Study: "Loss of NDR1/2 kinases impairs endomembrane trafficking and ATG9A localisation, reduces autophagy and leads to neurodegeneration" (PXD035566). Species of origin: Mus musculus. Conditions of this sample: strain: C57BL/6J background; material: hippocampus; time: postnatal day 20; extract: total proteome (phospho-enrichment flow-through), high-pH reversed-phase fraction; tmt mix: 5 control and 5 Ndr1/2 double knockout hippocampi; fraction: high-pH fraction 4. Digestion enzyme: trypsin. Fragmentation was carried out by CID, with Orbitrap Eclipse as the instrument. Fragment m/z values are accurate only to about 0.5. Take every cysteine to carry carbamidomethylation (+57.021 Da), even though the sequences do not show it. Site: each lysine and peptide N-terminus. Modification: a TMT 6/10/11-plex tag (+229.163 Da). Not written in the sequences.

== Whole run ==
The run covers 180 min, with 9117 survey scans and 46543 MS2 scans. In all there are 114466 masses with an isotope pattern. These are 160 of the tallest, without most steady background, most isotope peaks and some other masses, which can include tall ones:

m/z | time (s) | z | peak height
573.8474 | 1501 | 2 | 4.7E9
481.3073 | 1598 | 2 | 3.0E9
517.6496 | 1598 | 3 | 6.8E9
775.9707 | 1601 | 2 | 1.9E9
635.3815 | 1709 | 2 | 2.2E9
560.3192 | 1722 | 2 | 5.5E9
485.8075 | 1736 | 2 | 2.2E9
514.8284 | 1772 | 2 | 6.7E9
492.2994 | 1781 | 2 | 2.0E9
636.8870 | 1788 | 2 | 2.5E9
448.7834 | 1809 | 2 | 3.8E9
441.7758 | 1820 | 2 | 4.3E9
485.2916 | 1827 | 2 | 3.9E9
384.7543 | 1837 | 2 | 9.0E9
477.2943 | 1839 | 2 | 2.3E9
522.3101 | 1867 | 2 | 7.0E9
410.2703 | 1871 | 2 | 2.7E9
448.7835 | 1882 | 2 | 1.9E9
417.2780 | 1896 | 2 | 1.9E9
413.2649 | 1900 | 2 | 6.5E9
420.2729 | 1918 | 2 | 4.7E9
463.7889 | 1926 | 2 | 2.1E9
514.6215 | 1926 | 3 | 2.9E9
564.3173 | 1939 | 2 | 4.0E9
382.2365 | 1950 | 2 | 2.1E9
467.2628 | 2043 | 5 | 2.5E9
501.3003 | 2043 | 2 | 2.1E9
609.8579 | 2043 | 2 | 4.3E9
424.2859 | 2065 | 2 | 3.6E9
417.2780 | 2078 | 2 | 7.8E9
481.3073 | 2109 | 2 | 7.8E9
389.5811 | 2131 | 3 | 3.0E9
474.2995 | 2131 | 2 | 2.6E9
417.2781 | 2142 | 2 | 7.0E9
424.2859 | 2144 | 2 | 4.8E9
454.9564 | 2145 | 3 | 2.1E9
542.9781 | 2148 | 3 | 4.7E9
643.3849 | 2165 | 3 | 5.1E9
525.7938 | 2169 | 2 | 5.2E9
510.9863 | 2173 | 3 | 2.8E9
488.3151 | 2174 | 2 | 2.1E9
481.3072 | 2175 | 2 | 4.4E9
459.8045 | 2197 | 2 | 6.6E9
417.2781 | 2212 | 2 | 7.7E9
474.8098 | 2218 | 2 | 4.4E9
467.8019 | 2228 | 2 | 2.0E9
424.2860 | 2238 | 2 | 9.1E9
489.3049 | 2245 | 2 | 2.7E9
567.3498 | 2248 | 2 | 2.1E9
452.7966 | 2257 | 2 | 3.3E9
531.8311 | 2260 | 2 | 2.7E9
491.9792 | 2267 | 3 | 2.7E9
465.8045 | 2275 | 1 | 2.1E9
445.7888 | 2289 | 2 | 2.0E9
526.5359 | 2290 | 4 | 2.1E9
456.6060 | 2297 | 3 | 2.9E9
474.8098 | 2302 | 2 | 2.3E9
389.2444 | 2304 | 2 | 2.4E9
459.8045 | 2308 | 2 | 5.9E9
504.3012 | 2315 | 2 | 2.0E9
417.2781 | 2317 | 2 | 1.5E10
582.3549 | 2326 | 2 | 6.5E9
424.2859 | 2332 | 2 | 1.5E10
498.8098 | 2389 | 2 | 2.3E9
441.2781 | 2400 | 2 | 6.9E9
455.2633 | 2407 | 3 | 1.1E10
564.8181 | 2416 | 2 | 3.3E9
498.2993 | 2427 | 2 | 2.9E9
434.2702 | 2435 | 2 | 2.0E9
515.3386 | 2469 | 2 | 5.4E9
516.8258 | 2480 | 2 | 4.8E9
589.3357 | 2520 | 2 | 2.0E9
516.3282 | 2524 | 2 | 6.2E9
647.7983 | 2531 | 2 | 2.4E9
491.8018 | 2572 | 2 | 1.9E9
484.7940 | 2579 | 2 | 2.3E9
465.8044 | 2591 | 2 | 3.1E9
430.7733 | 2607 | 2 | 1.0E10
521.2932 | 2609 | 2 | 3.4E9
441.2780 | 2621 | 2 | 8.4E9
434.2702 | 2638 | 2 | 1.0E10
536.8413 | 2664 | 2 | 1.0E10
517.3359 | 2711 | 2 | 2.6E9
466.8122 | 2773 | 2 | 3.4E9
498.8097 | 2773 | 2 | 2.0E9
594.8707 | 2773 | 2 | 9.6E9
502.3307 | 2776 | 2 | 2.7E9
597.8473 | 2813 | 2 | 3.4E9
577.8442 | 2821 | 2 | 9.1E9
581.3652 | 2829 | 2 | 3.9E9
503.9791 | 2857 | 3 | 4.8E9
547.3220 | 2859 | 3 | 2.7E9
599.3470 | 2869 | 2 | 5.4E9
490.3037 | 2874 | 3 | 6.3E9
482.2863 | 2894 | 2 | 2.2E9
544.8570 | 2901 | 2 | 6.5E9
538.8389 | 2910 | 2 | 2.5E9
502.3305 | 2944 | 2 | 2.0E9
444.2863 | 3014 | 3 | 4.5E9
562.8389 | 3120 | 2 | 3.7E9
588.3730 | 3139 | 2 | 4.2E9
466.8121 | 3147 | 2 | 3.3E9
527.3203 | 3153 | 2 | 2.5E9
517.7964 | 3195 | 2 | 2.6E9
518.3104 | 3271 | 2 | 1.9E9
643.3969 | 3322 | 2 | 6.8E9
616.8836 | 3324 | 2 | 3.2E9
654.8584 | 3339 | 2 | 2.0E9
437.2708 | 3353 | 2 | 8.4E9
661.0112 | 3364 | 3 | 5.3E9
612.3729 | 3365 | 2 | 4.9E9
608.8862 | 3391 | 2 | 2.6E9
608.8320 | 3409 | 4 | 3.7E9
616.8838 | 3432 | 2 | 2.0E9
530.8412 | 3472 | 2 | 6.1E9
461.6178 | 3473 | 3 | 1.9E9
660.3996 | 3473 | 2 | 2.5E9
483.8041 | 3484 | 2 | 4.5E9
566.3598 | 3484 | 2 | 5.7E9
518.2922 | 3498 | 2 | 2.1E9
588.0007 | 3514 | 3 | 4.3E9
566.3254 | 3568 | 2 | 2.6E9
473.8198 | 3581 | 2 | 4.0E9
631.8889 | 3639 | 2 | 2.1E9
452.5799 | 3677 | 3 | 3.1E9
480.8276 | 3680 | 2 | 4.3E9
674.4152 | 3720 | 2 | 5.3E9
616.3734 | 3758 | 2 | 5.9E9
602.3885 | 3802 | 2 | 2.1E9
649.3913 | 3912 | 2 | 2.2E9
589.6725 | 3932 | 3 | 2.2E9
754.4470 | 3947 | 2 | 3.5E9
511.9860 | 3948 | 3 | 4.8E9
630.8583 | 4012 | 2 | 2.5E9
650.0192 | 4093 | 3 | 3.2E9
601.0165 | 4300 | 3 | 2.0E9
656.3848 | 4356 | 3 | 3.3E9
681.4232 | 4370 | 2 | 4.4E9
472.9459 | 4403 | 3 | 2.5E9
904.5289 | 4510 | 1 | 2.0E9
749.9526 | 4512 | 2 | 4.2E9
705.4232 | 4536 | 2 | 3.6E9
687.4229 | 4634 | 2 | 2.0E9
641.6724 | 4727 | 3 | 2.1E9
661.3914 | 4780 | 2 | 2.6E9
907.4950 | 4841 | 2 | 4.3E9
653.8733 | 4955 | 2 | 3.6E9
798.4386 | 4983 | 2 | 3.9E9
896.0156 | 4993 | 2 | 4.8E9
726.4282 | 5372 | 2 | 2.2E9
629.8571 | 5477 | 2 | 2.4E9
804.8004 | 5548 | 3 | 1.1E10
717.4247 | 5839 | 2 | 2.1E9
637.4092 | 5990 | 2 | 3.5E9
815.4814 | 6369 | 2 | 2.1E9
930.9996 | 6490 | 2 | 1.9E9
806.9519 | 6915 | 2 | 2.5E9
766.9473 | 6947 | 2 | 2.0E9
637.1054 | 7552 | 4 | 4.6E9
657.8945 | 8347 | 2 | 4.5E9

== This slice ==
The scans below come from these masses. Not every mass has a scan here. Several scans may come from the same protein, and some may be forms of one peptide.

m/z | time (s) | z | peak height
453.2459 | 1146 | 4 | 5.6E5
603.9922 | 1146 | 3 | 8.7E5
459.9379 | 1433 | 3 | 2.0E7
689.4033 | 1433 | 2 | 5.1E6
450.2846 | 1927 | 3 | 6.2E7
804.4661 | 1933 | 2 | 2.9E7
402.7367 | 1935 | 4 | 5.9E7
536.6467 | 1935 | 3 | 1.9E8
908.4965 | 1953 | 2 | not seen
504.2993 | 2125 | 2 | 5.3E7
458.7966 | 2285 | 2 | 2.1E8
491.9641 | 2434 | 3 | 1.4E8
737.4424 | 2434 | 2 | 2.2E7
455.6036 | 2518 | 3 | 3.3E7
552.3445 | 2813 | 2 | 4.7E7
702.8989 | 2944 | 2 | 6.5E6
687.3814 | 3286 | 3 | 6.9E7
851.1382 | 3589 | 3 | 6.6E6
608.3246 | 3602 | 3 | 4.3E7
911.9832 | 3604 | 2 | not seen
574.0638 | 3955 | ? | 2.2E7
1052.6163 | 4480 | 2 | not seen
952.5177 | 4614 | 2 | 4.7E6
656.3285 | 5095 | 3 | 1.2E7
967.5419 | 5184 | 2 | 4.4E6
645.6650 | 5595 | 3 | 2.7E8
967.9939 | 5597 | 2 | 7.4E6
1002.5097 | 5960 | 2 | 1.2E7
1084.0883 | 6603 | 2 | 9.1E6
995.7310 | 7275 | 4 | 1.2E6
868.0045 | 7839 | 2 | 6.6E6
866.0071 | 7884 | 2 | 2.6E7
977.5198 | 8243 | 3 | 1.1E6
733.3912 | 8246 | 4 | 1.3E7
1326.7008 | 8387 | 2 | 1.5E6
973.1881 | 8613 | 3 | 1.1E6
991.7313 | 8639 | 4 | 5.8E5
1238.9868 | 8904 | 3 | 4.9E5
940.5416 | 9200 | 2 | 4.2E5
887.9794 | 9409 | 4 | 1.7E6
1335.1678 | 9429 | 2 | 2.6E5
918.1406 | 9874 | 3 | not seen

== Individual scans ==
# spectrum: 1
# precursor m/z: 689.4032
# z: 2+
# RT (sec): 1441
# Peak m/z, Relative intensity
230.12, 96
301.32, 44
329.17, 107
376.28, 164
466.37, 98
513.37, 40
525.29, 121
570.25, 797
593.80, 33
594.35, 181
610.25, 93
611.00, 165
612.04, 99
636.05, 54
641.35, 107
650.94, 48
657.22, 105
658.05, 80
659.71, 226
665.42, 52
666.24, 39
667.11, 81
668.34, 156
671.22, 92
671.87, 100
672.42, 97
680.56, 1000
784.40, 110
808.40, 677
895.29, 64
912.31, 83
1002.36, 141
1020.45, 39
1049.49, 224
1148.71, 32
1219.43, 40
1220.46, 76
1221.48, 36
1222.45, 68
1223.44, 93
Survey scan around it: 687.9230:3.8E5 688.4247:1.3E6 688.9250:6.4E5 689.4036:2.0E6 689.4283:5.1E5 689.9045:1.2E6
Likeliest peptide: VHQVN[Deamidated]GHK
Assignment confidence: 99%
Lower-ranked matches: none
From: Protein kinase C epsilon type (Prkce, P16054) (or a close relative)
Ions assigned: [(301.32, "a1+"), (329.17, "b1+"), (376.28, "y1+"), (466.37, "b2+"), (513.37, "y2+"), (525.29, "y7++"), (570.25, "y3+"), (594.35, "b3+"), (665.42, "a4+"), (668.34, "y4-NH3+"), (680.56, "precursor-H2O++"), (784.40, "y5+"), (808.40, "b5+"), (895.29, "y6-NH3+"), (912.31, "y6+"), (1002.36, "b7+"), (1049.49, "y7+")]

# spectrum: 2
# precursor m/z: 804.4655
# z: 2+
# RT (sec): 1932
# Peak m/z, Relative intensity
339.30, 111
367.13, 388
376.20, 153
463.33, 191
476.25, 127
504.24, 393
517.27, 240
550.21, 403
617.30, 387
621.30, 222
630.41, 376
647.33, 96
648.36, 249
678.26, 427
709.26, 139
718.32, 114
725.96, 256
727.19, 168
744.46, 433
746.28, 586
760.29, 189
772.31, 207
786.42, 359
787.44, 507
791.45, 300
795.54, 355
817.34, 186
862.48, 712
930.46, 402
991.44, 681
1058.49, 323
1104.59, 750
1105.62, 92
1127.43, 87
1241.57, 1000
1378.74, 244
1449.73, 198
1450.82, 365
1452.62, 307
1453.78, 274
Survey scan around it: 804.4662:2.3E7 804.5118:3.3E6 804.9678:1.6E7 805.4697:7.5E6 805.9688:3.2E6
Likeliest peptide: HHLEALQSSK
Assignment confidence: 99%
Lower-ranked matches: none
From: Amphiphysin (Amph, Q7TQF7)
Ions assigned: [(367.13, "b1+"), (376.20, "y1+"), (463.33, "y2+"), (476.25, "a2+"), (504.24, "b2+"), (550.21, "y3+"), (617.30, "b3+"), (621.30, "y9++"), (678.26, "y4+"), (718.32, "a4+"), (746.28, "b4+"), (791.45, "y5+"), (795.54, "precursor-H2O++"), (817.34, "b5+"), (862.48, "y6+"), (930.46, "b6+"), (991.44, "y7+"), (1058.49, "b7+"), (1104.59, "y8+"), (1105.62, "y8+ 13C"), (1127.43, "b8-H2O+"), (1241.57, "y9+")]

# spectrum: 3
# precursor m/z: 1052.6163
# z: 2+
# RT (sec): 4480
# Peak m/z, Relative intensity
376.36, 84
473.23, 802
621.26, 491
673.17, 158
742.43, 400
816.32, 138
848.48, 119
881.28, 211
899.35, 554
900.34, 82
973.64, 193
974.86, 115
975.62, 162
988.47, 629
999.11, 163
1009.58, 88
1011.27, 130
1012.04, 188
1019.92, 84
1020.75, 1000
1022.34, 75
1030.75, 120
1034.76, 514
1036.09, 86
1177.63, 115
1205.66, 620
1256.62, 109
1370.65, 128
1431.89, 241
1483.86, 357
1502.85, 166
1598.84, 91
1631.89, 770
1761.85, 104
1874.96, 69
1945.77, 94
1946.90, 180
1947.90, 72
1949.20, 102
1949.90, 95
Likeliest peptide: IYDLNKPEAEPK
Assignment confidence: 99%
Lower-ranked matches: none
From: Serine-threonine kinase receptor-associated protein (Strap, Q9Z1Z2)
Ions assigned: [(376.36, "y1+"), (473.23, "y2+"), (621.26, "b3+"), (673.17, "y4+"), (742.43, "y9++"), (816.32, "b10++"), (848.48, "b5+"), (899.35, "y6+"), (900.34, "y6+ 13C"), (1177.63, "a6+"), (1205.66, "b6+"), (1256.62, "y7+"), (1370.65, "y8+"), (1431.89, "b8+"), (1483.86, "y9+"), (1502.85, "b9+"), (1598.84, "y10+"), (1631.89, "b10+"), (1761.85, "y11+")]

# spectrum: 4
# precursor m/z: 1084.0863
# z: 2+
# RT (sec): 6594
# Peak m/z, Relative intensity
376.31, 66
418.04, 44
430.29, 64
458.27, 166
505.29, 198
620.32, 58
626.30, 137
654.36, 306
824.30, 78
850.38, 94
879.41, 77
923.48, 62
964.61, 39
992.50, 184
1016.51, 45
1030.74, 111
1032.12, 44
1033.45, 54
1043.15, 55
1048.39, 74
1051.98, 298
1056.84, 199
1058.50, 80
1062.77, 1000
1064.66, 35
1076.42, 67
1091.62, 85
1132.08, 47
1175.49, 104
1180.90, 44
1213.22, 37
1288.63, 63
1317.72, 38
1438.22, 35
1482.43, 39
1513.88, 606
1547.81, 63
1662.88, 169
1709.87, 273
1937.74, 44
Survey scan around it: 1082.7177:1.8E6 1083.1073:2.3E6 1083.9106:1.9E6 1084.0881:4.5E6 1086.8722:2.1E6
Likeliest peptide: PMPVPQLVPETEDEK
Assignment confidence: 99%
Lower-ranked matches: none
From: Cytosolic acyl coenzyme A thioester hydrolase (Acot7, Q91V12)
Ions assigned: [(376.31, "y1+"), (430.29, "a2+"), (458.27, "b2+"), (505.29, "y2+"), (620.32, "y3+"), (626.30, "a4+"), (654.36, "b4+"), (850.38, "y5+"), (879.41, "b6+"), (964.61, "a7+"), (992.50, "b7+"), (1058.50, "y7-H2O+"), (1076.42, "y7+"), (1091.62, "b8+"), (1175.49, "y8+"), (1288.63, "y9+"), (1317.72, "b10+"), (1513.88, "y11+"), (1547.81, "b12+"), (1662.88, "b13+"), (1709.87, "y13+")]

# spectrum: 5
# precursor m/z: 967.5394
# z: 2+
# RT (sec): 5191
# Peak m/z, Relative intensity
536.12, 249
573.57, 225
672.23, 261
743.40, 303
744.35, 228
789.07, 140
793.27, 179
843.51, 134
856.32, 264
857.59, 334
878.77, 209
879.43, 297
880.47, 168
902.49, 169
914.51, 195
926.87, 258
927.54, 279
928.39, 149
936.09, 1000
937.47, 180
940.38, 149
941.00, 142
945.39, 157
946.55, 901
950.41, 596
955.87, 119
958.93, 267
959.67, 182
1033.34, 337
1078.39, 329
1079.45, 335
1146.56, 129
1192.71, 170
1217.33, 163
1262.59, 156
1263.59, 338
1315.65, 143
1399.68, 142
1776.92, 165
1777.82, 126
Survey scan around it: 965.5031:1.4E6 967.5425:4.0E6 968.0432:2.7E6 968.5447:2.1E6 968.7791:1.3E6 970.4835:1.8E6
Likeliest peptide: TNQVAIAQTLECK
Assignment confidence: 99%
Lower-ranked matches: none
From: Nocturnin (Noct, O35710)
Ions assigned: [(536.12, "y2+"), (672.23, "b4+"), (743.40, "b5+"), (856.32, "b6+"), (879.43, "y5+"), (880.47, "y5+ 13C"), (927.54, "b7+"), (928.39, "b7+ 13C"), (1078.39, "y7+"), (1262.59, "y9+")]

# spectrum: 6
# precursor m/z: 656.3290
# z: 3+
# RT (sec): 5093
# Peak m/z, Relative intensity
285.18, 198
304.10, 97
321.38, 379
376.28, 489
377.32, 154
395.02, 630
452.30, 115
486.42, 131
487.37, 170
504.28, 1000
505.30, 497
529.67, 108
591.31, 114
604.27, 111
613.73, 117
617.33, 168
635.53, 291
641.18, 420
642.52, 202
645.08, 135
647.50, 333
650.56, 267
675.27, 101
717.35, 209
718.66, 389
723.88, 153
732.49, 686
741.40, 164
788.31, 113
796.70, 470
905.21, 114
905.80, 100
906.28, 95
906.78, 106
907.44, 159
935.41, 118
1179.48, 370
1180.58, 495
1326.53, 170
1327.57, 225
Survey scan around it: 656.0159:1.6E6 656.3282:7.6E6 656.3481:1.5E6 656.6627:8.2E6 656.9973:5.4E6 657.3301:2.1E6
Likeliest peptide: CDVLW[Dioxidation]EDFHQK
Assignment confidence: 90%
Lower-ranked matches: none
From: Amphiphysin (Amph, Q7TQF7)
Ions assigned: [(321.38, "y3++"), (376.28, "y1+"), (377.32, "y1+ 13C"), (395.02, "y4++"), (452.30, "y5++"), (504.28, "y2+"), (604.27, "b3+"), (641.18, "y3+"), (650.56, "precursor-H2O+++"), (717.35, "b4+"), (732.49, "b9++"), (788.31, "y4+"), (796.70, "b10++"), (935.41, "b5+"), (1179.48, "b7+"), (1326.53, "b8+")]

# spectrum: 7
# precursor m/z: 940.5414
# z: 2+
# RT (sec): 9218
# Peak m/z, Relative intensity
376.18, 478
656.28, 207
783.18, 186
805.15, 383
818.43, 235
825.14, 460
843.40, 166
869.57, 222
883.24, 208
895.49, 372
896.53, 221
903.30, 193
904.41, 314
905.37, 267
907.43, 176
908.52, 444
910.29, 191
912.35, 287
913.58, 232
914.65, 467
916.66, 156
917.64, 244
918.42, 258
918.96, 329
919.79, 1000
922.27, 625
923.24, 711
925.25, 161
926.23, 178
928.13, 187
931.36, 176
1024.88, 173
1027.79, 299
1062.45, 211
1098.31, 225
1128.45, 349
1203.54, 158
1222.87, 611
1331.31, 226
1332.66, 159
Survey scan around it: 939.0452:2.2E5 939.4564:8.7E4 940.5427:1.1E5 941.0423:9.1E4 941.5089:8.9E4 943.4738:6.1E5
Likeliest peptide: unassigned

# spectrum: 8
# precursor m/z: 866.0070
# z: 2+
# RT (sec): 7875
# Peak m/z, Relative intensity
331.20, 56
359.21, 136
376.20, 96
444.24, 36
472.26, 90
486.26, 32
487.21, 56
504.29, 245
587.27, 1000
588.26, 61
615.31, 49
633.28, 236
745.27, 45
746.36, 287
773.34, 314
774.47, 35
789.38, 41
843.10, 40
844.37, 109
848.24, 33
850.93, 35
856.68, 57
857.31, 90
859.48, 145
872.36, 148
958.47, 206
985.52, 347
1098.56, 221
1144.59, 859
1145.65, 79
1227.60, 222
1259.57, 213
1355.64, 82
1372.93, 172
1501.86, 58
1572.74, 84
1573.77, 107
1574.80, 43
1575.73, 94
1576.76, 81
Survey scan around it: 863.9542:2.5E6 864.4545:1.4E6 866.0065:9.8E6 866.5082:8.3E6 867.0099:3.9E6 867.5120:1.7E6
Likeliest peptide: EIDWVLLEQK
Assignment confidence: 99%
Lower-ranked matches: none
From: Protein kinase C epsilon type (Prkce, P16054)
Ions assigned: [(331.20, "a1+"), (359.21, "b1+ or y1-NH3+"), (376.20, "y1+"), (444.24, "a2+"), (472.26, "b2+"), (486.26, "y2-H2O+"), (487.21, "y2-NH3+"), (504.29, "y2+"), (587.27, "b3+"), (588.26, "b3+ 13C"), (615.31, "y3-H2O+"), (633.28, "y3+"), (745.27, "a4+"), (746.36, "y4+"), (773.34, "b4+"), (774.47, "b4+ 13C"), (844.37, "a5+"), (859.48, "y5+"), (872.36, "b5+"), (958.47, "y6+"), (985.52, "b6+"), (1098.56, "b7+"), (1144.59, "y7+"), (1145.65, "y7+ 13C"), (1227.60, "b8+"), (1259.57, "y8+"), (1355.64, "b9+"), (1372.93, "y9+")]

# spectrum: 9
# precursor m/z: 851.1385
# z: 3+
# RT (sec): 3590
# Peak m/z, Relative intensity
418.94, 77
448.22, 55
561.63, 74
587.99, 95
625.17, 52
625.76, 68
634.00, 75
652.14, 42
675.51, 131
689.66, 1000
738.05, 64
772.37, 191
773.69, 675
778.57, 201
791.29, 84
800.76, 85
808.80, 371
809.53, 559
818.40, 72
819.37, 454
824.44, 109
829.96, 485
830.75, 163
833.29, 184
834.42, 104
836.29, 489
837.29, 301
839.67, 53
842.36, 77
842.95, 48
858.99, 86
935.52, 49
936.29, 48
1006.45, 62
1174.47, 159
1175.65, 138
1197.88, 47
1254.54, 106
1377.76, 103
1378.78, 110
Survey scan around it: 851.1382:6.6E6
Likeliest peptide: KIEYEQQPAAVPSM[Oxidation]EK
Assignment confidence: 99%
Lower-ranked matches: none
From: SH3 and multiple ankyrin repeat domains protein 1 (Shank1, D3YZU1)
Ions assigned: [(418.94, "y5++"), (587.99, "y9++"), (625.17, "b6++"), (689.66, "b7++"), (738.05, "b8++"), (773.69, "b9++"), (808.80, "b10++"), (818.40, "y5-H2O+"), (819.37, "y5-NH3+"), (836.29, "y5+"), (837.29, "y5+ 13C"), (858.99, "b11++"), (935.52, "y6+"), (1006.45, "y7+"), (1174.47, "y9+"), (1175.65, "y9+ 13C"), (1377.76, "b7+"), (1378.78, "b7+ 13C")]

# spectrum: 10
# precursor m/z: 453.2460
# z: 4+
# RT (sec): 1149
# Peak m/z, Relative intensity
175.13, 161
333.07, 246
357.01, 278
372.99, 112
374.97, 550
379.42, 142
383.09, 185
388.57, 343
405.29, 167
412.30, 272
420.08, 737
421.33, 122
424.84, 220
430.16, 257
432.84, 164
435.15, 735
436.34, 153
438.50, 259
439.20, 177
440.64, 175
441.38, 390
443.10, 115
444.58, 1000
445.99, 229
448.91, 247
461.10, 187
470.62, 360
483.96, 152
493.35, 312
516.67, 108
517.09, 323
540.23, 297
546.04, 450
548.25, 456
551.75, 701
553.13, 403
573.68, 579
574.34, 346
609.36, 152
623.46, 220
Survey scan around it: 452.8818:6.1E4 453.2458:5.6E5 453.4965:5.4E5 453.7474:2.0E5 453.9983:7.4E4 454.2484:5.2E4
Likeliest peptide: HGERRPSNVSQASR
Assignment confidence: 98%
Lower-ranked matches: none
From: Sodium channel protein type 2 subunit alpha (Scn2a, B1AWN6)
Ions assigned: [(175.13, "y1+"), (333.07, "y3+"), (388.57, "b8+++"), (420.08, "y11+++"), (424.84, "y8++"), (443.10, "y4-H2O+"), (448.91, "precursor-H2O++++"), (461.10, "y4+"), (493.35, "b11+++"), (517.09, "b12+++"), (546.04, "b13+++"), (548.25, "y5+"), (551.75, "y10++"), (553.13, "b3+")]

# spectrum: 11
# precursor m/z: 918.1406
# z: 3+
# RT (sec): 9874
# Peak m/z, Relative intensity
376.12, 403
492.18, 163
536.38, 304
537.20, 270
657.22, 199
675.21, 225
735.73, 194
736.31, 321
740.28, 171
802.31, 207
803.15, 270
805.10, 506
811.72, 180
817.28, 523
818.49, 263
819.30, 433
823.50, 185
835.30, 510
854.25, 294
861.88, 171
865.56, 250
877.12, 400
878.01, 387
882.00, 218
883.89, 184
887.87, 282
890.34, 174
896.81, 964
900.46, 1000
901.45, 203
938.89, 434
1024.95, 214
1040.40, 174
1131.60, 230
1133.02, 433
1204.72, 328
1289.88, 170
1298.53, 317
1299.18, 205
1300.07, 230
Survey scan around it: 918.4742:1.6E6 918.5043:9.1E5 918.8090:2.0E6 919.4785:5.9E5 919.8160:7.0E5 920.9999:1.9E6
Likeliest peptide: DFNVGDYIEAVLDRNLAENISR
Assignment confidence: 90%
Lower-ranked matches: none
From: Glycogen phosphorylase, brain form (Pygb, Q8CI94)
Ions assigned: [(492.18, "b2+"), (736.31, "y13++"), (802.31, "y7+"), (938.89, "y16++"), (1024.95, "y18++"), (1040.40, "b7+"), (1133.02, "b18++"), (1204.72, "y21++"), (1289.88, "b21++")]

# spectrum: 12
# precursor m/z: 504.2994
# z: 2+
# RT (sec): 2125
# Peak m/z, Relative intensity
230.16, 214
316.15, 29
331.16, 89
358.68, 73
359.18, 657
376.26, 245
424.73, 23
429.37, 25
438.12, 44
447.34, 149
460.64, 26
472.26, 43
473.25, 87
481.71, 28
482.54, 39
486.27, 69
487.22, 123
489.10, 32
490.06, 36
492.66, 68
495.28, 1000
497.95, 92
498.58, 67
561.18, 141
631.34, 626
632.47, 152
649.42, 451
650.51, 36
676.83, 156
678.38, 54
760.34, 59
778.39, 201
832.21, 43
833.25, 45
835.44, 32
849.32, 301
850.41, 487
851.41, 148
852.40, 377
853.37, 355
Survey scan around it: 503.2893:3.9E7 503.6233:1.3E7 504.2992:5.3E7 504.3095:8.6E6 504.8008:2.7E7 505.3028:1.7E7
Likeliest peptide: unidentified

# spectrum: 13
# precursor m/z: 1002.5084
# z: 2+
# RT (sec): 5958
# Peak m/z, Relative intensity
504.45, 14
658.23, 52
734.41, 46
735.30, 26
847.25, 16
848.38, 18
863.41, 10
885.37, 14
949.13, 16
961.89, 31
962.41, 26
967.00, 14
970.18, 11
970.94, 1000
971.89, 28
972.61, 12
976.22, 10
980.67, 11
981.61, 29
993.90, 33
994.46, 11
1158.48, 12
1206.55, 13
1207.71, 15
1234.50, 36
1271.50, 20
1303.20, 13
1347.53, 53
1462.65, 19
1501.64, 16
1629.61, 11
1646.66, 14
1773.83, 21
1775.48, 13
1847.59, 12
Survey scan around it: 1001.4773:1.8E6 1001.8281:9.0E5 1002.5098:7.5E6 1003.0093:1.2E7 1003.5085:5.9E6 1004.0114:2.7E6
Likeliest peptide: FGGQDIFM[Oxidation]TEEQK
Assignment confidence: 90%
Lower-ranked matches: none
From: Sodium channel protein type 2 subunit alpha (Scn2a, B1AWN6) (or a close relative)
Ions assigned: [(504.45, "y2+"), (734.41, "b5+"), (735.30, "b5+ 13C")]

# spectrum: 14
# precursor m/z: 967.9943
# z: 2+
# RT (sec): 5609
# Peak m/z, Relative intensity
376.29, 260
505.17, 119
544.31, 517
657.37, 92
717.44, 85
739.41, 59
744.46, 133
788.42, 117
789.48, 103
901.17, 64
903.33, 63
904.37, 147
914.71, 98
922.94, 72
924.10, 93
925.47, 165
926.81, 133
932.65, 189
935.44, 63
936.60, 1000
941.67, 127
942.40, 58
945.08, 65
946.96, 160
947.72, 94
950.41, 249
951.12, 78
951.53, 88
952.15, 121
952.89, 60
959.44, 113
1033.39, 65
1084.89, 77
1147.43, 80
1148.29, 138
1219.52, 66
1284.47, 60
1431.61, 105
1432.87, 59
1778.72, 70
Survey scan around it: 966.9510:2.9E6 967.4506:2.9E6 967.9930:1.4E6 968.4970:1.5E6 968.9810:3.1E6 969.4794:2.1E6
Relative to scan 6, the neutral mass is about 31.99 Da lighter. Recurring here: scan 6's b4+, y1+ and y4+. Moved by the same mass: that scan's b5+ to 903.33, b7+ to 1147.43.
Likeliest peptide: CDVLWEDFHQK
Assignment confidence: 90%
Lower-ranked matches: none
From: Amphiphysin (Amph, Q7TQF7)
Ions assigned: [(376.29, "y1+"), (505.17, "b2+"), (657.37, "y8-H2O++"), (717.44, "b4+"), (788.42, "y4+"), (903.33, "b5+"), (1147.43, "b7+"), (1431.61, "b9+")]

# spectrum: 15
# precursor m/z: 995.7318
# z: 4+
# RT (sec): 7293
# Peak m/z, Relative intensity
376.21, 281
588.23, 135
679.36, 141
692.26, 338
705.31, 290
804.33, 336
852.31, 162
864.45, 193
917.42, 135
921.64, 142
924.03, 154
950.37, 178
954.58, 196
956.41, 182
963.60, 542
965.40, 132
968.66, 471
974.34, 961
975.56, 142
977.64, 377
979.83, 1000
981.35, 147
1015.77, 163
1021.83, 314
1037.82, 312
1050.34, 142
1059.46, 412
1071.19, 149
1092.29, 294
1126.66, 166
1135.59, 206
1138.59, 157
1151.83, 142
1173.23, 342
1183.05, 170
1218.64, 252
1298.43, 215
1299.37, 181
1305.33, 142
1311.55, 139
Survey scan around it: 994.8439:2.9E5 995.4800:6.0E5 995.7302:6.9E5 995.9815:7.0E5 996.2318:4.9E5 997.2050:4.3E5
Likeliest peptide: VAAWLQDSEEM[Oxidation]DRCAEDLAHCQSNLVELSK via the M+1 peak
Assignment confidence: 60%
Lower-ranked matches: VAAW[Oxidation]LQDSEEMDRCAEDLAHCQSNLVELSK via the M+1 peak - 30%
The site of the modification is ambiguous.
From: Oxysterol-binding protein-related protein 6 (Osbpl6, Q8BXR9)
Ions assigned, assuming the first: [(376.21, "y1+"), (705.31, "y4+"), (804.33, "y5+"), (864.45, "y13++"), (917.42, "y6+"), (954.58, "b22+++ or y22-H2O+++"), (968.66, "b14++"), (1021.83, "y16++"), (1059.46, "b25+++"), (1092.29, "b26+++"), (1126.66, "b17++"), (1173.23, "b28+++"), (1183.05, "b18++"), (1218.64, "b19++"), (1311.55, "y20++")]

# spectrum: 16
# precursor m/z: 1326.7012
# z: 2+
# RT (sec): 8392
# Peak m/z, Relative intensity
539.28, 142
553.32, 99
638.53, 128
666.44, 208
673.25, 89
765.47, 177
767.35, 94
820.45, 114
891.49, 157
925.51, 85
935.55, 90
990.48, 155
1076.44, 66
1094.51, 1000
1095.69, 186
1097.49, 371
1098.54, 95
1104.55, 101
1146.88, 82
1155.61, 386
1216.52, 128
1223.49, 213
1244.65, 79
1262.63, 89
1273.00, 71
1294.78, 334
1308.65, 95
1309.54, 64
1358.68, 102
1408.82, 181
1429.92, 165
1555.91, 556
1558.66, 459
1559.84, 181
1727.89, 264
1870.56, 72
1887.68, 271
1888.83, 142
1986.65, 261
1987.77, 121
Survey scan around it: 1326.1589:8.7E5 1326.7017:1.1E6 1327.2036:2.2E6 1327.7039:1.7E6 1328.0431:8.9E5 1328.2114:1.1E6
Likeliest peptide: IPLIVCGDFNAEPTEEVYK
Assignment confidence: 99%
Lower-ranked matches: none
From: Nocturnin (Noct, O35710)
Ions assigned: [(539.28, "y2+"), (553.32, "b3+"), (638.53, "y3+ or a4+"), (666.44, "b4+"), (765.47, "b5+"), (767.35, "y4+"), (925.51, "b6+"), (935.55, "y14-H2O++"), (1076.44, "y7-H2O+"), (1094.51, "y7+"), (1095.69, "y7+ 13C"), (1097.49, "b8+"), (1098.54, "b8+ 13C"), (1155.61, "y18++"), (1223.49, "y8+"), (1244.65, "b9+"), (1294.78, "y9+"), (1358.68, "b10+"), (1408.82, "y10+"), (1429.92, "b11+"), (1555.91, "y11+"), (1558.66, "b12+"), (1559.84, "b12+ 13C"), (1727.89, "y13+"), (1870.56, "y14-NH3+"), (1887.68, "y14+"), (1888.83, "y14+ 13C"), (1986.65, "y15+"), (1987.77, "y15+ 13C")]

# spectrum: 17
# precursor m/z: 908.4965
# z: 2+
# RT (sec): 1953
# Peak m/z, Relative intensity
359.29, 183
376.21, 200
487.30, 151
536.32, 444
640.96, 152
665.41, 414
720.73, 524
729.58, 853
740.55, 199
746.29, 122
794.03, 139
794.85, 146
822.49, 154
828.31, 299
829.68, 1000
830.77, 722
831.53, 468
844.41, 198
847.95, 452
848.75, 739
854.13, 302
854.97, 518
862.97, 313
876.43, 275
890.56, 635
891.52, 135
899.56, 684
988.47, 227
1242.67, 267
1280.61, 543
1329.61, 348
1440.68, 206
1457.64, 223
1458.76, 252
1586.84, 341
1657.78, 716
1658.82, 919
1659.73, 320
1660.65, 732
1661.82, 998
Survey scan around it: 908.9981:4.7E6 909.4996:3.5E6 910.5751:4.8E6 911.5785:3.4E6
Likeliest peptide: EQSGKYECK
Assignment confidence: 99%
Lower-ranked matches: none
From: Limbic system-associated membrane protein (Lsamp, Q8BLK3)
Ions assigned: [(359.29, "b1+"), (376.21, "y1+"), (487.30, "b2+"), (536.32, "y2+"), (640.96, "b7++"), (665.41, "y3+ or y7++"), (729.58, "y8++"), (828.31, "y4+"), (899.56, "precursor-H2O++"), (988.47, "b5+"), (1242.67, "y6+"), (1280.61, "b7+"), (1329.61, "y7+"), (1440.68, "b8+"), (1457.64, "y8+"), (1458.76, "y8+ 13C")]

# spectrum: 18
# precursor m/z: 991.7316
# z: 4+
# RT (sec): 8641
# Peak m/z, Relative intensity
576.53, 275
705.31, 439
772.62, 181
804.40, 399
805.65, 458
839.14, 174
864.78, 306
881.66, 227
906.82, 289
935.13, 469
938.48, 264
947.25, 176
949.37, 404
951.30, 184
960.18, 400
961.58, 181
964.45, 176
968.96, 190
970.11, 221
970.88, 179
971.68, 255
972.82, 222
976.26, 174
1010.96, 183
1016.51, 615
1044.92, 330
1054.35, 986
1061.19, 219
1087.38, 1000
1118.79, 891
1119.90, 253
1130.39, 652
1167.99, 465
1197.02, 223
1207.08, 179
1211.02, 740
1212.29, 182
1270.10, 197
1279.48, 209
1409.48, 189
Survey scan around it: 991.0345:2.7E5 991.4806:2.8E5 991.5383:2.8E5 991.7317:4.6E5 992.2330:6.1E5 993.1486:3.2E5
Likeliest peptide: VAAWLQDSEEMDRCAEDLAHCQSNLVELSK via the M+1 peak
Assignment confidence: 80%
Lower-ranked matches: VAAWLQ[Deamidated]DSEEMDRCAEDLAHCQSNLVELSK - 5%
A deamidated peptide is hard to tell from a heavier isotope of the unmodified one.
From: Oxysterol-binding protein-related protein 6 (Osbpl6, Q8BXR9)
Ions assigned, assuming the first: [(576.53, "y3+"), (705.31, "y4+"), (772.62, "y11++"), (804.40, "y5+"), (864.78, "y13++"), (1061.19, "b16++"), (1118.79, "y8+ or b17++"), (1167.99, "b28+++"), (1211.02, "b19++"), (1212.29, "y29+++"), (1270.10, "b20-H2O++"), (1279.48, "b20++")]

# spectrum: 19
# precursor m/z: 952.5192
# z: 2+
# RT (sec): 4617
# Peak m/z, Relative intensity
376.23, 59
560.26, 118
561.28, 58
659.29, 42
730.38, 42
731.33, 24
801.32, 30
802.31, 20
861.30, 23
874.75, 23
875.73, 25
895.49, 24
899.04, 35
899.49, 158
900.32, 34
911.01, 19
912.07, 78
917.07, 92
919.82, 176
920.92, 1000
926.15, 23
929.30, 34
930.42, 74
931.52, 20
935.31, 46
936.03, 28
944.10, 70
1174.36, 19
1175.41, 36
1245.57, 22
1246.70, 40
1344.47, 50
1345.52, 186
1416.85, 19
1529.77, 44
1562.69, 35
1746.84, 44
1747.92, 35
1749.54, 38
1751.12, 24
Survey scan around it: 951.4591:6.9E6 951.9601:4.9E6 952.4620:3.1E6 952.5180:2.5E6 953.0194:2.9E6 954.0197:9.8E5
Likeliest peptide: LGCVAAQNGEDAIK
Assignment confidence: 99%
Lower-ranked matches: none
From: Protein kinase C epsilon type (Prkce, P16054)
Ions assigned: [(376.23, "y1+"), (560.26, "y3+ or b3+"), (659.29, "b4+"), (730.38, "b5+"), (731.33, "b5+ 13C"), (801.32, "b6+"), (802.31, "b6+ 13C"), (861.30, "y6+"), (929.30, "b7+"), (1245.57, "y10+"), (1344.47, "b11+")]

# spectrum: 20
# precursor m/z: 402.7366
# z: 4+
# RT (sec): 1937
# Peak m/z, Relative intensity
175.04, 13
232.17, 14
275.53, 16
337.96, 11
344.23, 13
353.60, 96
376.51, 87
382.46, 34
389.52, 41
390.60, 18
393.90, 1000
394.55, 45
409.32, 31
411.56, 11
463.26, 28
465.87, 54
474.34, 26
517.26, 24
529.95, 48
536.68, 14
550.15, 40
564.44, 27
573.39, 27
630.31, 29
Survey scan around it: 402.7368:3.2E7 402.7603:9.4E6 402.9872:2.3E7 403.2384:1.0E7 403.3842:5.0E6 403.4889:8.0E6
Likeliest peptide: HHLEALQSSK
Assignment confidence: 98%
Lower-ranked matches: none
From: Amphiphysin (Amph, Q7TQF7)
Ions assigned: [(353.60, "b7+++"), (376.51, "y1+ or b8-H2O+++"), (409.32, "b5++"), (463.26, "y2+"), (465.87, "b6++"), (529.95, "b7++"), (550.15, "y3+"), (564.44, "b8-H2O++"), (573.39, "b8++")]

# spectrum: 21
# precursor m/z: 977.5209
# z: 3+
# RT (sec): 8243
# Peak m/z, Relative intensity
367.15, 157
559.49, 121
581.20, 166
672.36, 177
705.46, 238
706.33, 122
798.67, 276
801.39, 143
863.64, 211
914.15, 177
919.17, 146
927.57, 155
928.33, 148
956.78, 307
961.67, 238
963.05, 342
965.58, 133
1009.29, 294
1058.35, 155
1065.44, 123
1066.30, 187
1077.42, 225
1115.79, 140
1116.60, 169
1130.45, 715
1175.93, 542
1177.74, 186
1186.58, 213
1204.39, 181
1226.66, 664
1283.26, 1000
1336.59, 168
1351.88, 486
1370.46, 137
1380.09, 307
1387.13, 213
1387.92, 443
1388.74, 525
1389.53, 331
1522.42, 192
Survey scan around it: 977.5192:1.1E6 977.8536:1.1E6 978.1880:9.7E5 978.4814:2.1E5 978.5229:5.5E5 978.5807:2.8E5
Likeliest peptide: HLTPLGREFEGEEEYLEILGITR
Assignment confidence: 90%
Lower-ranked matches: none
From: Limbic system-associated membrane protein (Lsamp, Q8BLK3)
Ions assigned: [(367.15, "b1+"), (581.20, "b3+"), (672.36, "y6+"), (705.46, "b10++"), (798.67, "b12++"), (801.39, "y7+"), (927.57, "b14++"), (1009.29, "b15++"), (1065.44, "b16++"), (1077.42, "y9+"), (1116.60, "b8-NH3+"), (1130.45, "b17++"), (1175.93, "y20++"), (1186.58, "b18++")]

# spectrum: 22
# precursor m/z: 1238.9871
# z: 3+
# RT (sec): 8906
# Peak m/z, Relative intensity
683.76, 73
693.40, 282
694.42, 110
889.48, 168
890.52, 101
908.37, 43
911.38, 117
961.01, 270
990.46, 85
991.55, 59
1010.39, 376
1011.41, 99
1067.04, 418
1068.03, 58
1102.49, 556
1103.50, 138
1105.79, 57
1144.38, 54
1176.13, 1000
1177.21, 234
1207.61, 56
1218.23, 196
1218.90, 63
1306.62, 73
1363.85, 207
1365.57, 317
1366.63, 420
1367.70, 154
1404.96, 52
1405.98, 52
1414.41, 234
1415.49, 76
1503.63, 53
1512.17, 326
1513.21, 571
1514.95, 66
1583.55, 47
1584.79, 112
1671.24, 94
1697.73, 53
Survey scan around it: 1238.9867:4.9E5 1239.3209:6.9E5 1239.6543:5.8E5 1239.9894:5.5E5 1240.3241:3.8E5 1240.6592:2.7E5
Likeliest peptide: VEHTPDGVLWLDTQVVLAM[Oxidation]PYDTPVPGYK
Assignment confidence: 90%
Lower-ranked matches: none
From: Glycogen phosphorylase, brain form (Pygb, Q8CI94)
Ions assigned: [(693.40, "y4+"), (694.42, "y4+ 13C"), (889.48, "y6+"), (890.52, "y6+ 13C"), (908.37, "b6+"), (911.38, "b14++"), (990.46, "y7+"), (991.55, "y7+ 13C"), (1010.39, "b16++"), (1067.04, "b17++"), (1102.49, "b18++"), (1105.79, "y8+"), (1365.57, "y10+"), (1366.63, "y22-H2O++"), (1512.17, "b25++"), (1583.55, "y12+")]

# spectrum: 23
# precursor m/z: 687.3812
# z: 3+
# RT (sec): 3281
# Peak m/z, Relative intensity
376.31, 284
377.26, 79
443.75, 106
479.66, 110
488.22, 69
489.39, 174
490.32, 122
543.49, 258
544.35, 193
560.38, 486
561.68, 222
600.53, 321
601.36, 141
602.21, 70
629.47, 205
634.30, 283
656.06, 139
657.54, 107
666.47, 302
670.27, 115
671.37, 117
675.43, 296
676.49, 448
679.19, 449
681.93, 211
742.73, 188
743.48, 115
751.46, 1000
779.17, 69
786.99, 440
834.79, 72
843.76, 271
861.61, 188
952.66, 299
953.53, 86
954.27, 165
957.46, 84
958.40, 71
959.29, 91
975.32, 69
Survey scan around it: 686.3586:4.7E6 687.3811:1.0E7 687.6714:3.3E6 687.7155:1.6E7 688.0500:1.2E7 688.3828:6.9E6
Likeliest peptide: RLGCVAAQNGEDAIK
Assignment confidence: 99%
Lower-ranked matches: none
From: Protein kinase C epsilon type (Prkce, P16054)
Ions assigned: [(376.31, "y1+"), (377.26, "y1+ 13C"), (443.75, "b6++"), (488.22, "y7++"), (489.39, "y2+"), (560.38, "y3+"), (600.53, "b9++"), (675.43, "y4+"), (861.61, "y6+"), (957.46, "b7+ or y7-H2O+")]

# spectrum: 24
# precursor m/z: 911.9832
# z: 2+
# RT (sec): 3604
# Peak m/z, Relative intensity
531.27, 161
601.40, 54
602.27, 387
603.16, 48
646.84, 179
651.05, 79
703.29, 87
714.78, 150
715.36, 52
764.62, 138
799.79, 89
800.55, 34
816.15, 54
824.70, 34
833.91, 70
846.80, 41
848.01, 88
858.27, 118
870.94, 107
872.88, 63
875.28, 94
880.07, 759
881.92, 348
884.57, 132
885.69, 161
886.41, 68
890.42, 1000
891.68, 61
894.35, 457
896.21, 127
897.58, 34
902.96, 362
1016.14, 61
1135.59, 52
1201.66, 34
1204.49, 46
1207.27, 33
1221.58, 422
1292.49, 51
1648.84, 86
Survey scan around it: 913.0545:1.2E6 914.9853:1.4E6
Likeliest peptide: SVDFNRGTDNITVR
Assignment confidence: 90%
Lower-ranked matches: none
From: Limbic system-associated membrane protein (Lsamp, Q8BLK3)
Ions assigned: [(531.27, "b3+"), (602.27, "y5+"), (603.16, "y5+ 13C"), (646.84, "y11++"), (875.28, "y8+"), (902.96, "precursor-H2O++"), (1204.49, "b9-NH3+"), (1221.58, "b9+"), (1648.84, "b13+")]

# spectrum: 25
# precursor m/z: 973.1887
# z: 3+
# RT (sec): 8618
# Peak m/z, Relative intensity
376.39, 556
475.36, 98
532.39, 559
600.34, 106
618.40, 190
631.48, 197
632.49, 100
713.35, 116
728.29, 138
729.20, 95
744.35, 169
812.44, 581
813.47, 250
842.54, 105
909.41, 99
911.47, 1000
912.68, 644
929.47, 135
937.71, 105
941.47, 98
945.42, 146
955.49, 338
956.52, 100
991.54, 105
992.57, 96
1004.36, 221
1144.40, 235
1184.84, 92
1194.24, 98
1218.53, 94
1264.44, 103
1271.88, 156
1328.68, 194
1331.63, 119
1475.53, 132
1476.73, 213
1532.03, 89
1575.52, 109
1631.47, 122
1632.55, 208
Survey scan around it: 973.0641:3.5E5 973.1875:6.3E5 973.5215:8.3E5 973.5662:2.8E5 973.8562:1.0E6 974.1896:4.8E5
Likeliest peptide: GDVVLVVPSDSEADQDAGW[Trp->Kynurenin]LVGVK
Assignment confidence: 40%
Lower-ranked matches: none
From: Amphiphysin (Amph, Q7TQF7), if the peptide is right
Ions assigned: [(376.39, "y1+"), (475.36, "y2+"), (532.39, "y3+"), (600.34, "b4+"), (631.48, "y4+"), (632.49, "y4+ 13C"), (713.35, "b5+"), (744.35, "y5+"), (812.44, "b6+"), (813.47, "b6+ 13C"), (911.47, "b7+"), (955.49, "y16++"), (991.54, "y7+"), (1004.36, "y17++"), (1144.40, "b20++"), (1184.84, "b21-H2O++"), (1271.88, "b23++")]

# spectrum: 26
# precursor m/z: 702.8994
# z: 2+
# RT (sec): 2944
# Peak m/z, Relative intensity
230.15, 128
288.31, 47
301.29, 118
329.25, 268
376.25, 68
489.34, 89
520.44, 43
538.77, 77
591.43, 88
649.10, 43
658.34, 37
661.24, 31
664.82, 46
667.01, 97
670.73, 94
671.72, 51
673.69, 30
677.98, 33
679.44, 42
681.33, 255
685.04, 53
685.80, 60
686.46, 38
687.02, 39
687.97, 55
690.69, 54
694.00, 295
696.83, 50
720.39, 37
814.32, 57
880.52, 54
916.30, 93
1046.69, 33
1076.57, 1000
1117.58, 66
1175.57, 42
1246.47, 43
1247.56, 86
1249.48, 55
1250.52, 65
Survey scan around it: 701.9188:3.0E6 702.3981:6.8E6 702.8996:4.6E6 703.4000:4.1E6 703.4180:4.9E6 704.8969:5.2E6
Likeliest peptide: VPVCEAGSK
Assignment confidence: 99%
Lower-ranked matches: none
From: CUB and sushi domain-containing protein 3 (Csmd3, Q80T79)
Ions assigned: [(301.29, "a1+"), (329.25, "b1+"), (376.25, "y1+"), (520.44, "y3+"), (538.77, "y8++"), (591.43, "y4+"), (694.00, "precursor-H2O++"), (720.39, "y5+"), (814.32, "b5+"), (880.52, "y6+"), (1076.57, "y8+")]

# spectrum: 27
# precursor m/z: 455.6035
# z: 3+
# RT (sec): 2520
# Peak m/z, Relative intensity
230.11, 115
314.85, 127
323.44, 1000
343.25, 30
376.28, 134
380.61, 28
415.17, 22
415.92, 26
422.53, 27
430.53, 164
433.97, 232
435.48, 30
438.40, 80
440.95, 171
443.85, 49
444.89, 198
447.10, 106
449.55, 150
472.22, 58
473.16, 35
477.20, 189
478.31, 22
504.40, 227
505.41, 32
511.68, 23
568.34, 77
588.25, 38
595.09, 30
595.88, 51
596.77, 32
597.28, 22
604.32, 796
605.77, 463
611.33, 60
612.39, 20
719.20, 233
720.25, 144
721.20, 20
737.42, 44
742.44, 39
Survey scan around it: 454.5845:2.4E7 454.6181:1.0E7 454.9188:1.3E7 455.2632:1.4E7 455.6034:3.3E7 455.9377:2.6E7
Likeliest peptide: LERMETK
Assignment confidence: 99%
Lower-ranked matches: none
From: Cytosolic acyl coenzyme A thioester hydrolase (Acot7, Q91V12)
Ions assigned: [(314.85, "b3++"), (343.25, "b1+"), (376.28, "y1+"), (438.40, "y5-H2O++"), (444.89, "b5++"), (447.10, "y5++"), (449.55, "precursor-H2O+++"), (472.22, "b2+"), (477.20, "y2+"), (478.31, "y2+ 13C"), (511.68, "y6++"), (588.25, "y3-H2O+"), (611.33, "b3-NH3+"), (612.39, "b3-NH3+ 13C"), (737.42, "y4+")]

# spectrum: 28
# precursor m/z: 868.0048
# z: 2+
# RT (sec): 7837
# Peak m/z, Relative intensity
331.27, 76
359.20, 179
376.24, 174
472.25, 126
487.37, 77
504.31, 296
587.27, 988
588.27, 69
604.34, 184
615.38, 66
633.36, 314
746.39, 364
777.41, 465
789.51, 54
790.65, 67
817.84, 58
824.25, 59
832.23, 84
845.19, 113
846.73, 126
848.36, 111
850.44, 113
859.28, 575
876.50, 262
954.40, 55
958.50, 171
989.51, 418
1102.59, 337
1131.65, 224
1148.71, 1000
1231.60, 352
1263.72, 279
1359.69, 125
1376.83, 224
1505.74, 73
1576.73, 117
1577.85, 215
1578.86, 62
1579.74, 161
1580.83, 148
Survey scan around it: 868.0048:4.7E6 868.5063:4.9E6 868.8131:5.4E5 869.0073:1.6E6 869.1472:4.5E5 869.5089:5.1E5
Relative to scan 8, the neutral mass is about 4.00 Da heavier. Recurring here: that scan's b2+, b3+, y1+, y2+, y3+, y4+ and y6+. Moved by the same mass: scan 8's b4+ to 777.41, b5+ to 876.50, b6+ to 989.51, b7+ to 1102.59, b8+ to 1231.60.
Likeliest peptide: EIDW[Trp->Kynurenin]VLLEQK
Assignment confidence: 90%
Lower-ranked matches: none
From: Protein kinase C epsilon type (Prkce, P16054)
Ions assigned: [(331.27, "a1+"), (359.20, "b1+"), (376.24, "y1+"), (472.25, "b2+"), (487.37, "y2-NH3+"), (504.31, "y2+"), (587.27, "b3+"), (588.27, "b3+ 13C"), (615.38, "y3-H2O+"), (633.36, "y3+"), (746.39, "y4+"), (777.41, "b4+"), (848.36, "a5+"), (859.28, "precursor-H2O++"), (876.50, "b5+"), (958.50, "y6+"), (989.51, "b6+"), (1102.59, "b7+"), (1131.65, "y7-NH3+"), (1148.71, "y7+"), (1231.60, "b8+"), (1263.72, "y8+"), (1359.69, "b9+"), (1376.83, "y9+")]

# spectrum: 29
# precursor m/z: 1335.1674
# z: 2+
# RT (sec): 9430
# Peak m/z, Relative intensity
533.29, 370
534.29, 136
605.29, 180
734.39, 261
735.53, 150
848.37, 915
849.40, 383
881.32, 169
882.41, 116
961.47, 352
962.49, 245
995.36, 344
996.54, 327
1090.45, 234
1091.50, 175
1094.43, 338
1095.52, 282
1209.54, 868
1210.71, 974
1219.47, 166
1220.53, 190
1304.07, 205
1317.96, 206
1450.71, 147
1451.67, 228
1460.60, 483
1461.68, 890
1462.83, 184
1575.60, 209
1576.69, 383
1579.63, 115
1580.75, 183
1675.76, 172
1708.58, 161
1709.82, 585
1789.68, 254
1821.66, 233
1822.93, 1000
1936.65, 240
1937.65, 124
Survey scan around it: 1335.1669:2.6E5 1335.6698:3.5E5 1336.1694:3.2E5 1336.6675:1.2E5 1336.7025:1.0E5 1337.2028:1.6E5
Likeliest peptide: VFEEFNVDLQEELPSLW[Oxidation]SSR
Assignment confidence: 60%
Lower-ranked matches: VFEEFNVDLQEELP[Oxidation]SLWSSR - 5%
The site of the modification is ambiguous.
From: Amphiphysin (Amph, Q7TQF7), if the peptide is right
Ions assigned, assuming the first: [(605.29, "b3+"), (734.39, "b4+"), (735.53, "b4+ 13C"), (848.37, "y7+"), (849.40, "y7+ 13C"), (881.32, "b5+"), (882.41, "b5+ 13C"), (961.47, "y8+"), (962.49, "y8+ 13C"), (995.36, "b6+"), (1090.45, "y9+"), (1091.50, "y9+ 13C"), (1094.43, "b7+"), (1095.52, "b7+ 13C"), (1209.54, "b8+"), (1219.47, "y10+"), (1450.71, "b10+"), (1460.60, "y12+"), (1575.60, "y13+"), (1579.63, "b11+"), (1708.58, "b12+"), (1821.66, "b13+")]

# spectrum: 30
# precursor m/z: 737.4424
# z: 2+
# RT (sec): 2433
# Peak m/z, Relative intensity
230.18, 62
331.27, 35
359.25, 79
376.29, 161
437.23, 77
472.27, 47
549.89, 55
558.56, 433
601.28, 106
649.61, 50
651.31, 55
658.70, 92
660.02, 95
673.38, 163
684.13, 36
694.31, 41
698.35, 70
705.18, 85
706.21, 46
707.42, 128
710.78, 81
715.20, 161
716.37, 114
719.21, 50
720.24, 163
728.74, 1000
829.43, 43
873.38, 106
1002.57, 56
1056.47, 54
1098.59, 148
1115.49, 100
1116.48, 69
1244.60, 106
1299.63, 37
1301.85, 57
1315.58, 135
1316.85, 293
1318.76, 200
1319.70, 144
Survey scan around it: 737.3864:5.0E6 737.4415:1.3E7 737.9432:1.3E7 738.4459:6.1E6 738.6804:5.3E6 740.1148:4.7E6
Likeliest peptide: ELENNIRK
Assignment confidence: 99%
Lower-ranked matches: none
From: Protein kinase C epsilon type (Prkce, P16054)
Ions assigned: [(331.27, "a1+"), (376.29, "y1+"), (437.23, "y5++"), (472.27, "b2+"), (558.56, "y7++"), (601.28, "b3+"), (698.35, "b4-NH3+"), (715.20, "b4+"), (728.74, "precursor-H2O++"), (829.43, "b5+"), (873.38, "y5+"), (1002.57, "y6+"), (1098.59, "b7+"), (1115.49, "y7+"), (1116.48, "y7+ 13C")]

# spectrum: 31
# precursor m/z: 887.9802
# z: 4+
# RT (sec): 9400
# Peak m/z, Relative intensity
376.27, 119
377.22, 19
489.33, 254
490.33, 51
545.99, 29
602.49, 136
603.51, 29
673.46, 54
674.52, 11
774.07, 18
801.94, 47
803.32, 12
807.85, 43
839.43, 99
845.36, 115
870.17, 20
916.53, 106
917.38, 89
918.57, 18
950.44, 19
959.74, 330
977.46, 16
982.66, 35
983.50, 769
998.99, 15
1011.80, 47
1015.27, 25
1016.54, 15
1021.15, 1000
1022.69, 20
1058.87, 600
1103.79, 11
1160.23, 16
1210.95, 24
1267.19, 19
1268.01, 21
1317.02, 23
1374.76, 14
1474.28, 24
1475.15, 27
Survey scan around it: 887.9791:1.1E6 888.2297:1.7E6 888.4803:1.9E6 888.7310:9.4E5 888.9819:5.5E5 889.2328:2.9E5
Likeliest peptide: RDVNNFDQDFTREEPILTLVDEAIIK
Assignment confidence: 90%
Lower-ranked matches: none
From: Protein kinase C epsilon type (Prkce, P16054)
Ions assigned: [(376.27, "y1+"), (377.22, "y1+ 13C"), (489.33, "y2+"), (490.33, "y2+ 13C"), (545.99, "b7++"), (602.49, "y3+"), (603.51, "y3+ 13C"), (673.46, "y4+"), (674.52, "y4+ 13C"), (839.43, "b19-H2O+++ or b19-NH3+++"), (845.36, "b19+++"), (916.53, "b21+++"), (959.74, "b22+++"), (983.50, "b23+++"), (1021.15, "b24+++"), (1058.87, "b25+++"), (1474.28, "b23++"), (1475.15, "y23++")]

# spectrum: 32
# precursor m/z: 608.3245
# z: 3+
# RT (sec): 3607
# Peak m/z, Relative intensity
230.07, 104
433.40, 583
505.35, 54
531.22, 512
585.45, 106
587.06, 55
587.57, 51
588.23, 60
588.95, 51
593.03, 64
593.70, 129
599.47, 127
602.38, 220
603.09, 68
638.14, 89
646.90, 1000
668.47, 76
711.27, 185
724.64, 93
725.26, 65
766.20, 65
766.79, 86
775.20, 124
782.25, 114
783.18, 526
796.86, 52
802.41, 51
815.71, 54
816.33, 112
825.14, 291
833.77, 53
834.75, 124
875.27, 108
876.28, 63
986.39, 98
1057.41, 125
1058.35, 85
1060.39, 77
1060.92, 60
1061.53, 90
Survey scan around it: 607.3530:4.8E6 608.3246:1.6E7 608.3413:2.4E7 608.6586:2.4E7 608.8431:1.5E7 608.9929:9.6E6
Same neutral mass as scan 24, at another charge and at about the same time. The peaks in common include that scan's b3+, y8+ and y11++.
Likeliest peptide: SVDFNRGTDNITVR
Assignment confidence: 99%
Lower-ranked matches: none
From: Limbic system-associated membrane protein (Lsamp, Q8BLK3)
Ions assigned: [(531.22, "b3+"), (646.90, "y11++"), (668.47, "b10++"), (724.64, "b11++"), (766.79, "b12-NH3++ or b12-H2O++"), (775.20, "b12++ or b5-NH3+"), (816.33, "b13-NH3++ or b13-H2O++"), (825.14, "b13++"), (875.27, "y8+"), (876.28, "y8+ 13C")]

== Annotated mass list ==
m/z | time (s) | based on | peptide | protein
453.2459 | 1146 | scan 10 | HGERRPSNVSQASR | Scn2a
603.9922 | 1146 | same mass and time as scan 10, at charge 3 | HGERRPSNVSQASR | Scn2a
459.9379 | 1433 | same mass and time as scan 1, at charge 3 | VHQVN[Deamidated]GHK | Prkce (or a close relative)
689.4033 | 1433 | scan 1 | VHQVN[Deamidated]GHK | Prkce (or a close relative)
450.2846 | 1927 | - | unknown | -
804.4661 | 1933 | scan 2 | HHLEALQSSK | Amph
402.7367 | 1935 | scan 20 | HHLEALQSSK | Amph
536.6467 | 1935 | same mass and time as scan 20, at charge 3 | HHLEALQSSK | Amph
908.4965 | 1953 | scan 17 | EQSGKYECK | Lsamp
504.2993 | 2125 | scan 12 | unknown | -
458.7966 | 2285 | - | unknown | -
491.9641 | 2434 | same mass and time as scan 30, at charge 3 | ELENNIRK | Prkce
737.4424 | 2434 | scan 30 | ELENNIRK | Prkce
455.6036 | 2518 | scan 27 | LERMETK | Acot7
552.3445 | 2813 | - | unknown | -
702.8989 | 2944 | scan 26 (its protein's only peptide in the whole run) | VPVCEAGSK | Csmd3 (rests on one peptide)
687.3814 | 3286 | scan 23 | RLGCVAAQNGEDAIK | Prkce
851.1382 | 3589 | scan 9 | KIEYEQQPAAVPSM[Oxidation]EK | Shank1
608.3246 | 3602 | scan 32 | SVDFNRGTDNITVR | Lsamp
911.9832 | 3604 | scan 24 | SVDFNRGTDNITVR | Lsamp
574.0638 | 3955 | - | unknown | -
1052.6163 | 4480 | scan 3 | IYDLNKPEAEPK | Strap
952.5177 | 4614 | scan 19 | LGCVAAQNGEDAIK | Prkce
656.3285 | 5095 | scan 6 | CDVLW[Dioxidation]EDFHQK | Amph
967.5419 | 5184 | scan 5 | TNQVAIAQTLECK | Noct
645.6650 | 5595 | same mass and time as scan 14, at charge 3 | CDVLWEDFHQK | Amph
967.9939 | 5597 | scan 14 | CDVLWEDFHQK | Amph
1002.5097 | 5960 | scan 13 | FGGQDIFM[Oxidation]TEEQK | Scn2a (or a close relative)
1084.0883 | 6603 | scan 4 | PMPVPQLVPETEDEK | Acot7
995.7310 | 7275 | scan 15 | VAAWLQDSEEM[Oxidation]DRCAEDLAHCQSNLVELSK via the M+1 peak (site uncertain) | Osbpl6
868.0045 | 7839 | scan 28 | EIDW[Trp->Kynurenin]VLLEQK | Prkce
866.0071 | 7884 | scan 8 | EIDWVLLEQK | Prkce
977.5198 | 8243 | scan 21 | HLTPLGREFEGEEEYLEILGITR | Lsamp
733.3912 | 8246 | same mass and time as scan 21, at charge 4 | HLTPLGREFEGEEEYLEILGITR | Lsamp
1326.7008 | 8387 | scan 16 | IPLIVCGDFNAEPTEEVYK | Noct
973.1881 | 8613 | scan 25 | GDVVLVVPSDSEADQDAGW[Trp->Kynurenin]LVGVK (only a guess) | Amph, if the peptide is right
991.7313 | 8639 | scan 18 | VAAWLQDSEEMDRCAEDLAHCQSNLVELSK via the M+1 peak (uncertain) | Osbpl6
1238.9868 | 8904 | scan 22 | VEHTPDGVLWLDTQVVLAM[Oxidation]PYDTPVPGYK | Pygb
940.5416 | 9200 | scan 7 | unknown | -
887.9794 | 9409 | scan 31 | RDVNNFDQDFTREEPILTLVDEAIIK | Prkce
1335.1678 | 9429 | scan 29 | VFEEFNVDLQEELPSLW[Oxidation]SSR (uncertain) | Amph, if the peptide is right
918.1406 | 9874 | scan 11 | DFNVGDYIEAVLDRNLAENISR | Pygb

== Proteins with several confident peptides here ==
- Scans 1, 8, 19, 23, 28, 30 and 31: 6 peptides of Protein kinase C epsilon type (Prkce, P16054). These scans cover residues 164-171, 358-365, 649-663, 670-679 and 693-718 of its 737 residues. 1 of the peptides could also come from a close relative.
- Scans 2, 6, 14 and 20: 2 peptides of Amphiphysin (Amph, Q7TQF7). These scans cover residues 102-112 and 150-159 of its 686 residues. Scans 25 and 29 may belong here too.
- Scans 4 and 27: 2 peptides of Cytosolic acyl coenzyme A thioester hydrolase (Acot7, Q91V12). These scans cover residues 200-206 and 342-356 of its 381 residues.
- Scans 5 and 16: 2 peptides of Nocturnin (Noct, O35710). These scans cover residues 260-272 and 315-333 of its 429 residues.
- Scans 10 and 13: 2 peptides of Sodium channel protein type 2 subunit alpha (Scn2a, B1AWN6). These scans cover residues 617-630 and 1484-1496 of its 2006 residues. 1 of the peptides could also come from a close relative.
- Scans 11 and 22: 2 peptides of Glycogen phosphorylase, brain form (Pygb, Q8CI94). These scans cover residues 207-235 and 257-278 of its 843 residues.
- Scans 17, 21, 24 and 32: 3 peptides of Limbic system-associated membrane protein (Lsamp, Q8BLK3). These scans cover residues 31-44 and 167-198 of its 341 residues.